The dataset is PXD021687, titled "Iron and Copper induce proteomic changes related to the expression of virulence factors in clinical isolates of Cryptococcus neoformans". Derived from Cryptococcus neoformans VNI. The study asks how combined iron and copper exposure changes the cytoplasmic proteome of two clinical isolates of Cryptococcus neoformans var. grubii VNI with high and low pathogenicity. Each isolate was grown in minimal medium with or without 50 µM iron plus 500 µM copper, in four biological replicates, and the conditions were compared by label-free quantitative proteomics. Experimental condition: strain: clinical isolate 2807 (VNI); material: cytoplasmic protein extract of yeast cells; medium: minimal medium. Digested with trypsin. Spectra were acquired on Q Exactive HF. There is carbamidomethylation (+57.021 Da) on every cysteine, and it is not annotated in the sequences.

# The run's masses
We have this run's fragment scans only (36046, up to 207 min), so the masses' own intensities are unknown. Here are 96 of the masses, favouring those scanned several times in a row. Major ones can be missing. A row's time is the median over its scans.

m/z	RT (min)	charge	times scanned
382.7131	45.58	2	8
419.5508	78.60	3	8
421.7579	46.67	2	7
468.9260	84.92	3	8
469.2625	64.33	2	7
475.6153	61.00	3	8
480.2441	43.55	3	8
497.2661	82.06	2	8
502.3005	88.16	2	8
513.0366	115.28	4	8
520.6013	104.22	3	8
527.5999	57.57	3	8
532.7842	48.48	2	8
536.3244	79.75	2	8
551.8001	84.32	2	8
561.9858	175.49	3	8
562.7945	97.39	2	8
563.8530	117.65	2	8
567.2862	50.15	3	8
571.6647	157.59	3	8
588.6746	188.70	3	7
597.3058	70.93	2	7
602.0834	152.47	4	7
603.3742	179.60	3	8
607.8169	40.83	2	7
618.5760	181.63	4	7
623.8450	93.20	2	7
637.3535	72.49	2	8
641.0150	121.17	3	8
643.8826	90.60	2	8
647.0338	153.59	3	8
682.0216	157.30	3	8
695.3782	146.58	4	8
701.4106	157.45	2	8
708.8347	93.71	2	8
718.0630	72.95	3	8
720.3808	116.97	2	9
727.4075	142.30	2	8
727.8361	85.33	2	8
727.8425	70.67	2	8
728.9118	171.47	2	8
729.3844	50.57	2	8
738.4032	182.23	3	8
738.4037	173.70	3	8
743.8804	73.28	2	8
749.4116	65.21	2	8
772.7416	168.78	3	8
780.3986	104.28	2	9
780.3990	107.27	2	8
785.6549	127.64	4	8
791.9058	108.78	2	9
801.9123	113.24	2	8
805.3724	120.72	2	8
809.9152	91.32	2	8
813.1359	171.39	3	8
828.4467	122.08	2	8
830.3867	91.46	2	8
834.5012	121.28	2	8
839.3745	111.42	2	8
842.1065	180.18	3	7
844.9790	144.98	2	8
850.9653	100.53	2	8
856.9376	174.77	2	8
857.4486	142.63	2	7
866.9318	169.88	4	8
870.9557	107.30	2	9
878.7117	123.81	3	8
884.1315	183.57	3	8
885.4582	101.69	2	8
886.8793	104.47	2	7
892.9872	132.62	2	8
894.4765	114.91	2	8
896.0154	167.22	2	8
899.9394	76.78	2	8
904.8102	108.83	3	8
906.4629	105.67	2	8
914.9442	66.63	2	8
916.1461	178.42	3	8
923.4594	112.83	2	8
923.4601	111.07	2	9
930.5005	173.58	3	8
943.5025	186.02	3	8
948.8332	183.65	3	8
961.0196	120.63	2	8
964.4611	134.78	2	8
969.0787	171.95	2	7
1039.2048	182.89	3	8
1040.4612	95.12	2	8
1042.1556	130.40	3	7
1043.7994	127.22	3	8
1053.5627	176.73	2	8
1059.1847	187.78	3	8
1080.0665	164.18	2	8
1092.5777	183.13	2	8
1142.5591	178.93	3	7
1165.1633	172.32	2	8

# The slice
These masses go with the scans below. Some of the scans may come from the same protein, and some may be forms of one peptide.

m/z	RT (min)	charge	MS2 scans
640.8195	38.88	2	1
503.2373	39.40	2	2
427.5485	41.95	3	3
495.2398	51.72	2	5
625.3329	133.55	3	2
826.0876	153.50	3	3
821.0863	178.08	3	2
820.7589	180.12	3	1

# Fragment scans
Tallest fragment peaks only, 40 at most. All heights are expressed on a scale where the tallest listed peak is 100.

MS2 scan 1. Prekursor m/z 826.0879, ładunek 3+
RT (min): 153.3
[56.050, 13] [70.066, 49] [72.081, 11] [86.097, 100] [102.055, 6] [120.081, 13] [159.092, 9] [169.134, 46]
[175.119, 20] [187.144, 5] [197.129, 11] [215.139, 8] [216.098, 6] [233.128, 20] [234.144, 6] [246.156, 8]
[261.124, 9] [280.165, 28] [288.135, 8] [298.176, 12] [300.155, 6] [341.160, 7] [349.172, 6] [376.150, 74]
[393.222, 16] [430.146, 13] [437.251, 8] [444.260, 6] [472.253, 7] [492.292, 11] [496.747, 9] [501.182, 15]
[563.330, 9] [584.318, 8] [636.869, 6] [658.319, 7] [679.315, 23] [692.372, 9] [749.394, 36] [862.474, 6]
Fragment ions: {"y1 +R": 175.119, "y2 +A": 246.156, "y3 +F": 393.222, "y4 +V": 492.292, "y5 +A": 563.330, "y6 +E": 692.372, "y7 +G": 749.394, "y8 +I": 862.474, "y12 2+": 636.869, "b2 +WT": 288.135, "b4 +AI": 472.253, "b6 +DA": 658.319, "b3-H2O": 341.160, "a4": 444.260, "PV-CO internal": 169.134, "TL-CO internal": 187.144, "PV internal": 197.129, "TL internal": 215.139, "PVT-H2O internal": 280.165, "PVT internal": 298.176, "AID internal": 300.155, "P immonium": 70.066, "V immonium": 72.081, "L/I immonium": 86.097, "E immonium": 102.055, "F immonium": 120.081, "W immonium": 159.092}
Peptide: WTAIDALDNGM(ox)PVTLIGEAVFAR, very high, 99%
Protein: 6-phosphogluconate dehydrogenase, decarboxylating (CNAG_07561, J9VI11)

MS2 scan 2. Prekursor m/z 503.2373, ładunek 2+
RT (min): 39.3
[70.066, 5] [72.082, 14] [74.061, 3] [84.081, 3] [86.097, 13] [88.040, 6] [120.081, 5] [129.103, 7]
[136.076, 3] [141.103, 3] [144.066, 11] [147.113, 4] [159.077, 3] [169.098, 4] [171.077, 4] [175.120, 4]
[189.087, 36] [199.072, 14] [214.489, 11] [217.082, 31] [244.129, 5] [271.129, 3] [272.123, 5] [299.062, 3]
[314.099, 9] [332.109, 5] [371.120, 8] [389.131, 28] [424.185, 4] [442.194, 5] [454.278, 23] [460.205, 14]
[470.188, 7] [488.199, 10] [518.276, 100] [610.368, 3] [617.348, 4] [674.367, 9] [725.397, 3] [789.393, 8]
Fragment ions: {"y1 +R": 175.120, "y4 +PM(ox)V": 518.276, "y5 +V": 617.348, "y6 +G": 674.367, "y7 +D": 789.393, "b2 +DT": 217.082, "b3 +D": 332.109, "b4 +G": 389.131, "b5 +V": 488.199, "y4-CH4SO": 454.278, "y6-CH4SO": 610.368, "y7-CH4SO": 725.397, "b2-H2O": 199.072, "b3-H2O": 314.099, "b4-H2O": 371.120, "b5-H2O": 470.188, "a1": 88.040, "a2": 189.087, "a5": 460.205, "DGV internal": 272.123, "P immonium": 70.066, "V immonium": 72.082, "T immonium": 74.061}
Peptide: DTDGVPM(ox)VR, very high, 99%
Protein: 6-phosphogluconate dehydrogenase, decarboxylating (CNAG_07561, J9VI11)

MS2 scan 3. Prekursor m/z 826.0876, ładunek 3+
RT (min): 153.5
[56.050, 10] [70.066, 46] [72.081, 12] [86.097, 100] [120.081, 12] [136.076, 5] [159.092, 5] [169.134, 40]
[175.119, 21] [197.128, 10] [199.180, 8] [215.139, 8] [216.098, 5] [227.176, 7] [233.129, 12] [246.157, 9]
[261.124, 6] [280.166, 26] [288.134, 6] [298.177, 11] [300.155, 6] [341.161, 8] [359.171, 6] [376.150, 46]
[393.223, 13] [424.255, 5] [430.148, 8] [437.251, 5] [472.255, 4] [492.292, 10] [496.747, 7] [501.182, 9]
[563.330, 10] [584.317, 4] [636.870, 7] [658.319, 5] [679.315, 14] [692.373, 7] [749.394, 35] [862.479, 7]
Same precursor as scan 1 and at about the same time. The peaks in common include that scan's y2, y3, y4, y5, y6, y7, y8 and y12 2+.
Fragment ions: {"y1 +R": 175.119, "y2 +A": 246.157, "y3 +F": 393.223, "y4 +V": 492.292, "y5 +A": 563.330, "y6 +E": 692.373, "y7 +G": 749.394, "y8 +I": 862.479, "y12 2+": 636.870, "b2 +WT": 288.134, "b3 +A": 359.171, "b4 +I": 472.255, "b6 +DA": 658.319, "b3-H2O": 341.161, "PV-CO internal": 169.134, "PV internal": 197.128, "LI-CO internal": 199.180, "TL internal": 215.139, "LI internal": 227.176, "PVT-H2O internal": 280.166, "PVT internal": 298.177, "AID internal": 300.155, "P immonium": 70.066, "V immonium": 72.081, "L/I immonium": 86.097, "F immonium": 120.081, "W immonium": 159.092}
Peptide: WTAIDALDNGM(ox)PVTLIGEAVFAR, very high, 99%
Protein: 6-phosphogluconate dehydrogenase, decarboxylating (CNAG_07561, J9VI11)

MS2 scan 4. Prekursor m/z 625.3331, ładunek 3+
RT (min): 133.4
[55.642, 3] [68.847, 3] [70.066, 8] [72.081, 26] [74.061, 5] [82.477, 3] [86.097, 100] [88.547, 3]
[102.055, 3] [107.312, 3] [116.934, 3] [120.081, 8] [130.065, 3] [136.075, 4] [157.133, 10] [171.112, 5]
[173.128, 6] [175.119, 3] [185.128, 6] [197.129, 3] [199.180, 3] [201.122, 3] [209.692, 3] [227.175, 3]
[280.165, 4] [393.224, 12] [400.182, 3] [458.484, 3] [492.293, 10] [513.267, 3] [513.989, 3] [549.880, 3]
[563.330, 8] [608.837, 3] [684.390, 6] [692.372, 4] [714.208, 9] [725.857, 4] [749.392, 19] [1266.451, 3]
Relative to scan 3, this peptide measures about 602.26 Da lighter. Recurring here: scan 3's y1, y3, y4, y5, y6 and y7.
Fragment ions: {"y1 +R": 175.119, "y3 +FA": 393.224, "y4 +V": 492.293, "y5 +A": 563.330, "y6 +E": 692.372, "y7 +G": 749.392, "b2 +AL": 185.128, "a2": 157.133, "IG internal": 171.112, "VT-CO internal": 173.128, "PV internal": 197.129, "LI-CO internal": 199.180, "VT internal": 201.122, "LI internal": 227.175, "LDNG internal": 400.182, "P immonium": 70.066, "V immonium": 72.081, "T immonium": 74.061, "L/I immonium": 86.097, "E immonium": 102.055, "F immonium": 120.081}
Peptide: ALDNGMPVTLIGEAVFAR, high, 90%
Protein: 6-phosphogluconate dehydrogenase, decarboxylating (CNAG_07561, J9VI11)

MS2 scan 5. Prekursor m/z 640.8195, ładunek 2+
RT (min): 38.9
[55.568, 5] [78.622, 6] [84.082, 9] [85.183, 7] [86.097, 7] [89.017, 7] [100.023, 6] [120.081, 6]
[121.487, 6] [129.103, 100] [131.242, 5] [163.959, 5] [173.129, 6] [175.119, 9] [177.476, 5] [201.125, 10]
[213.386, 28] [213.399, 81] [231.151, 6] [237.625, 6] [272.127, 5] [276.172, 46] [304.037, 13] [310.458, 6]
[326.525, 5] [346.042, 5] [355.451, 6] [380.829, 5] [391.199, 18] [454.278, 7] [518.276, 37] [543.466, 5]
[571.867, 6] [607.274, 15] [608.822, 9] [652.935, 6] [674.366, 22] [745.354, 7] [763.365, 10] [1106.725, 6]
Relative to scan 2, this peptide measures about 275.16 Da heavier. Shared peaks include scan 2's y1, y4 and y6. Moved by the same mass: scan 2's b3 to 607.274 (b5 here), b5 to 763.365 (b7 here).
Fragment ions: {"y1 +R": 175.119, "y4 +PM(ox)V": 518.276, "y6 +GV": 674.366, "b2 +FK": 276.172, "b3 +D": 391.199, "b5 +TD": 607.274, "b7 +GV": 763.365, "y4-CH4SO": 454.278, "b7-H2O": 745.354, "p-CH4SO 2+": 608.822, "DGV internal": 272.127, "K-NH3 immonium": 84.082, "F immonium": 120.081}
Peptide: FKDTDGVPM(ox)VR, very high, 99%
Protein: 6-phosphogluconate dehydrogenase, decarboxylating (CNAG_07561, J9VI11)

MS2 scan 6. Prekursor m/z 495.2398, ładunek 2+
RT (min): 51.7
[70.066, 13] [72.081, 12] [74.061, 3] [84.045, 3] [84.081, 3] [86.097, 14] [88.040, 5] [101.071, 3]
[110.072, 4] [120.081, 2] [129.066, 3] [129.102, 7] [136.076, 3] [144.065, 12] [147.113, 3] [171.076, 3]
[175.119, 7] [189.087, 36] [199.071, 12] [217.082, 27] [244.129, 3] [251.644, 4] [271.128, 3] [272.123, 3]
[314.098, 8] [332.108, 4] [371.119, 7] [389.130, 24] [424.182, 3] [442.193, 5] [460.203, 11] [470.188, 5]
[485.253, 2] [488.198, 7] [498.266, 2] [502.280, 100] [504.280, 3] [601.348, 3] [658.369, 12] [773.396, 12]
Compared with scan 2, this peptide measures about 16.00 Da lighter. The peaks in common include scan 2's b2, b3, b4, b5 and y1. Shifted by that mass: that scan's y4 to 502.280, y5 to 601.348, y6 to 658.369, y7 to 773.396.
Fragment ions: {"y1 +R": 175.119, "y4 +PMV": 502.280, "y4 2+": 251.644, "y5 +V": 601.348, "y6 +G": 658.369, "y7 +D": 773.396, "b2 +DT": 217.082, "b3 +D": 332.108, "b4 +G": 389.130, "b5 +V": 488.198, "y4-NH3": 485.253, "b2-H2O": 199.071, "b3-H2O": 314.098, "b4-H2O": 371.119, "b5-H2O": 470.188, "a1": 88.040, "a2": 189.087, "a5": 460.203, "DGV internal": 272.123, "P immonium": 70.066, "V immonium": 72.081, "T immonium": 74.061}
Peptide: DTDGVPMVR, very high, 99%
Protein: 6-phosphogluconate dehydrogenase, decarboxylating (CNAG_07561, J9VI11)

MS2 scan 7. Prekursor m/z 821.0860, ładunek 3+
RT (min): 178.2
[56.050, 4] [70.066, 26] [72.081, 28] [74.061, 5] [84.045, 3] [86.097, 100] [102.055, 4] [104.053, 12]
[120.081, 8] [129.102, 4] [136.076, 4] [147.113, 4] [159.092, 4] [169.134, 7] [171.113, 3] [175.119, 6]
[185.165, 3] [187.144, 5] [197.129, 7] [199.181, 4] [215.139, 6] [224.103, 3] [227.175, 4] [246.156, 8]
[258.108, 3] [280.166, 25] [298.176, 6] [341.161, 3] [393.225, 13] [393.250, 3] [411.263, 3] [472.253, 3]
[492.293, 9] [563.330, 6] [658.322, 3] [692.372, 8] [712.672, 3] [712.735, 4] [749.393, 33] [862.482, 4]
Compared with scan 3, the neutral mass is about 15.00 Da lighter. Recurring here: scan 3's y1, y2, y3, y4, y5, y6, y7 and y8.
Fragment ions: {"y1 +R": 175.119, "y2 +A": 246.156, "y3 +F": 393.225, "y4 +V": 492.293, "y5 +A": 563.330, "y6 +E": 692.372, "y7 +G": 749.393, "y8 +I": 862.482, "b4": 472.253, "b6 +DA": 658.322, "b3-H2O": 341.161, "PV-CO internal": 169.134, "IG internal": 171.113, "TL-CO internal": 187.144, "PV internal": 197.129, "LI-CO internal": 199.181, "TL internal": 215.139, "LI internal": 227.175, "GEA internal": 258.108, "PVT-H2O internal": 280.166, "PVT internal": 298.176, "PVTL internal": 411.263, "P immonium": 70.066, "V immonium": 72.081, "T immonium": 74.061, "E-H2O immonium": 84.045, "L/I immonium": 86.097, "E immonium": 102.055, "M immonium": 104.053, "F immonium": 120.081, "W immonium": 159.092}
Peptide: WTAIDALDN(deam)GMPVTLIGEAVFAR, high, 90%
Protein: 6-phosphogluconate dehydrogenase, decarboxylating (CNAG_07561, J9VI11)

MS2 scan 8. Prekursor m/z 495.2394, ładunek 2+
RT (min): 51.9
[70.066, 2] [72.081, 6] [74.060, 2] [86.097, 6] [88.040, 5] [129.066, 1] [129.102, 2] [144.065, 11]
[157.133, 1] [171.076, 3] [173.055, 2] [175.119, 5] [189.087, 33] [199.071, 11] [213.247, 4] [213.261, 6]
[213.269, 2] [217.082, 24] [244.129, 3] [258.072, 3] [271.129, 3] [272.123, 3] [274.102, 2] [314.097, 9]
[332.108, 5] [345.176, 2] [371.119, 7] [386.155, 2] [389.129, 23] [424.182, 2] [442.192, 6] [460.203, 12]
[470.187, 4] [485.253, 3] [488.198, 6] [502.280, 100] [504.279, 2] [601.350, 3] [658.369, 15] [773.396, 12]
Same precursor as scan 6 and at about the same time. Recurring here: scan 6's b3, b4, b5, y1, y4, y5, y6 and y7.
Fragment ions: {"y1 +R": 175.119, "y4 +PMV": 502.280, "y5 +V": 601.350, "y6 +G": 658.369, "y7 +D": 773.396, "b2 +DT": 217.082, "b3 +D": 332.108, "b4 +G": 389.129, "b5 +V": 488.198, "y4-NH3": 485.253, "b2-H2O": 199.071, "b3-H2O": 314.097, "b4-H2O": 371.119, "b5-H2O": 470.187, "a1": 88.040, "a2": 189.087, "a5": 460.203, "DG internal": 173.055, "DGV internal": 272.123, "TDG internal": 274.102, "P immonium": 70.066, "V immonium": 72.081, "T immonium": 74.060}
Peptide: DTDGVPMVR, very high, 99%
Protein: 6-phosphogluconate dehydrogenase, decarboxylating (CNAG_07561, J9VI11)

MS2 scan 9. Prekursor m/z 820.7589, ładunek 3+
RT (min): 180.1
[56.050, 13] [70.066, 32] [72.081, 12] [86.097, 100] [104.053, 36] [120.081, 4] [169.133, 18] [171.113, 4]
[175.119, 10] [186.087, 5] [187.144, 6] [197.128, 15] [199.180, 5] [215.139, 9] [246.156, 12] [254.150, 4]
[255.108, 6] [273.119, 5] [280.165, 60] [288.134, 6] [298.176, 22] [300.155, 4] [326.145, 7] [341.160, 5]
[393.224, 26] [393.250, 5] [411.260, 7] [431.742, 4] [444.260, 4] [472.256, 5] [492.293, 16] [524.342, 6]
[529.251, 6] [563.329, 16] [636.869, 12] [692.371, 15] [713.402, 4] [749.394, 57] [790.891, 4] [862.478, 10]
Against scan 7, the neutral mass is about 0.98 Da lighter. Recurring here: that scan's y1, y2, y3, y4, y5, y6, y7 and y8.
Fragment ions: {"y1 +R": 175.119, "y2 +A": 246.156, "y3 +F": 393.224, "y4 +V": 492.293, "y5 +A": 563.329, "y6 +E": 692.371, "y7 +G": 749.394, "y8 +I": 862.478, "y8 2+": 431.742, "y12 2+": 636.869, "b2 +WT": 288.134, "b4 +AI": 472.256, "b3-H2O": 341.160, "a4": 444.260, "PV-CO internal": 169.133, "IG internal": 171.113, "TL-CO internal": 187.144, "PV internal": 197.128, "TL internal": 215.139, "PVT-H2O internal": 280.165, "PVT internal": 298.176, "AID internal": 300.155, "PVTL internal": 411.260, "PVTLI internal": 524.342, "P immonium": 70.066, "V immonium": 72.081, "L/I immonium": 86.097, "M immonium": 104.053, "F immonium": 120.081}
Peptide: WTAIDALDNGMPVTLIGEAVFAR, very high, 99%
Protein: 6-phosphogluconate dehydrogenase, decarboxylating (CNAG_07561, J9VI11)

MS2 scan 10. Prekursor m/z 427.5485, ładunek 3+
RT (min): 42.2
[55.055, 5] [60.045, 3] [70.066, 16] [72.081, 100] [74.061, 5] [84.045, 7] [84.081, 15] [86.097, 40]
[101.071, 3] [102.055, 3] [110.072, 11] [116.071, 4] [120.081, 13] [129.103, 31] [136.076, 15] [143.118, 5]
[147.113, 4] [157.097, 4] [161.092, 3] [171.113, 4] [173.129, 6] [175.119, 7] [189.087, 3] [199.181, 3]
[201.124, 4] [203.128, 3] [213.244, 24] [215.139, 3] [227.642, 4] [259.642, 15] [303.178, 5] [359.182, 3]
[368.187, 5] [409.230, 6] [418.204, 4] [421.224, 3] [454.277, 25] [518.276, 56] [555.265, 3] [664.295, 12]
Compared with scan 2, this peptide measures about 275.16 Da heavier. The peaks in common include scan 2's y1 and y4. Moved by the same mass: scan 2's b4 to 664.295 (b6 here).
Fragment ions: {"y1 +R": 175.119, "y3 +M(ox)V": 421.224, "y4 +P": 518.276, "y4 2+": 259.642, "b6": 664.295, "y4-CH4SO": 454.277, "y4-CH4SO 2+": 227.642, "GV-CO internal": 129.103, "GV internal": 157.097, "P immonium": 70.066, "V immonium": 72.081, "T immonium": 74.061, "K-NH3 immonium": 84.081, "F immonium": 120.081}
Peptide: FKDTDGVPM(ox)VR, high, 90%
Protein: 6-phosphogluconate dehydrogenase, decarboxylating (CNAG_07561, J9VI11)

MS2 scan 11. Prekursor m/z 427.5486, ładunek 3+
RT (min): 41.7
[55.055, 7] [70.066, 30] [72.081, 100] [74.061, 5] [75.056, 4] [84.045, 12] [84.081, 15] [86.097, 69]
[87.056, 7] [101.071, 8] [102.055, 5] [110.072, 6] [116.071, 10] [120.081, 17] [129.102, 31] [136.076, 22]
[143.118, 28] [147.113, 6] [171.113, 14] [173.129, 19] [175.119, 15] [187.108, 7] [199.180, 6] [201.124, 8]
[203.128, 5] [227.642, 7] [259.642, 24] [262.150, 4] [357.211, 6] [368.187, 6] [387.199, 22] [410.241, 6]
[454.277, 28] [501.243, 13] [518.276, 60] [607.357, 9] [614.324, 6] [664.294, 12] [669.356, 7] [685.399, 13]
The same precursor as scan 10 and at about the same time. Recurring here: that scan's b6, y1, y4 and y4 2+.
Fragment ions: {"y1 +R": 175.119, "y4 +PM(ox)V": 518.276, "y4 2+": 259.642, "b6": 664.294, "y4-CH4SO": 454.277, "y4-NH3": 501.243, "y4-CH4SO 2+": 227.642, "P immonium": 70.066, "V immonium": 72.081, "T immonium": 74.061, "K-NH3 immonium": 84.081, "F immonium": 120.081}
Peptide: FKDTDGVPM(ox)VR, high, 90%
Protein: 6-phosphogluconate dehydrogenase, decarboxylating (CNAG_07561, J9VI11)

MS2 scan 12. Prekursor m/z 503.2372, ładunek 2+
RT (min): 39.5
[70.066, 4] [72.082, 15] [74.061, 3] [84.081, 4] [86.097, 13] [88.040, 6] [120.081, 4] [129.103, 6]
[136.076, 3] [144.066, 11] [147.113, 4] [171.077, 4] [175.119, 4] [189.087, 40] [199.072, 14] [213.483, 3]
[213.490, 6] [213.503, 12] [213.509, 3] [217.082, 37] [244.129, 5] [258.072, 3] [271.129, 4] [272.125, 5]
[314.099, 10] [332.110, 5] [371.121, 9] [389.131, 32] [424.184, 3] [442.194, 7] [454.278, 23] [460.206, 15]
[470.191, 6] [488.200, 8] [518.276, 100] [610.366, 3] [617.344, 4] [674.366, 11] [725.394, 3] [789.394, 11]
Same precursor as scan 2 and at about the same time. Shared peaks include that scan's b3, b4, b5, y1, y4, y5, y6 and y7.
Fragment ions: {"y1 +R": 175.119, "y4 +PM(ox)V": 518.276, "y5 +V": 617.344, "y6 +G": 674.366, "y7 +D": 789.394, "b2 +DT": 217.082, "b3 +D": 332.110, "b4 +G": 389.131, "b5 +V": 488.200, "y4-CH4SO": 454.278, "y6-CH4SO": 610.366, "y7-CH4SO": 725.394, "b2-H2O": 199.072, "b3-H2O": 314.099, "b4-H2O": 371.121, "b5-H2O": 470.191, "a1": 88.040, "a2": 189.087, "a5": 460.206, "DGV internal": 272.125, "P immonium": 70.066, "V immonium": 72.082, "T immonium": 74.061}
Peptide: DTDGVPM(ox)VR, very high, 99%
Protein: 6-phosphogluconate dehydrogenase, decarboxylating (CNAG_07561, J9VI11)

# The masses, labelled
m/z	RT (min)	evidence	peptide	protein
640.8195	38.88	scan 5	FKDTDGVPM(ox)VR	6-phosphogluconate dehydrogenase, decarboxylating (J9VI11)
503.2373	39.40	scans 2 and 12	DTDGVPM(ox)VR	6-phosphogluconate dehydrogenase, decarboxylating (J9VI11)
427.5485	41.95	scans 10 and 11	FKDTDGVPM(ox)VR	6-phosphogluconate dehydrogenase, decarboxylating (J9VI11)
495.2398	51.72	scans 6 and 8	DTDGVPMVR	6-phosphogluconate dehydrogenase, decarboxylating (J9VI11)
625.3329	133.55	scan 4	ALDNGMPVTLIGEAVFAR	6-phosphogluconate dehydrogenase, decarboxylating (J9VI11)
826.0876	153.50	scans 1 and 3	WTAIDALDNGM(ox)PVTLIGEAVFAR	6-phosphogluconate dehydrogenase, decarboxylating (J9VI11)
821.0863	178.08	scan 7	WTAIDALDN(deam)GMPVTLIGEAVFAR	6-phosphogluconate dehydrogenase, decarboxylating (J9VI11)
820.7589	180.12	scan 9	WTAIDALDNGMPVTLIGEAVFAR	6-phosphogluconate dehydrogenase, decarboxylating (J9VI11)

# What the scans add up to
- Scans 1, 2, 3, 4, 5, 6, 7, 8, 9, 10, 11 and 12: 4 peptides of 6-phosphogluconate dehydrogenase, decarboxylating (CNAG_07561, J9VI11). These scans cover residues 243-253 and 267-289 of its 491 residues.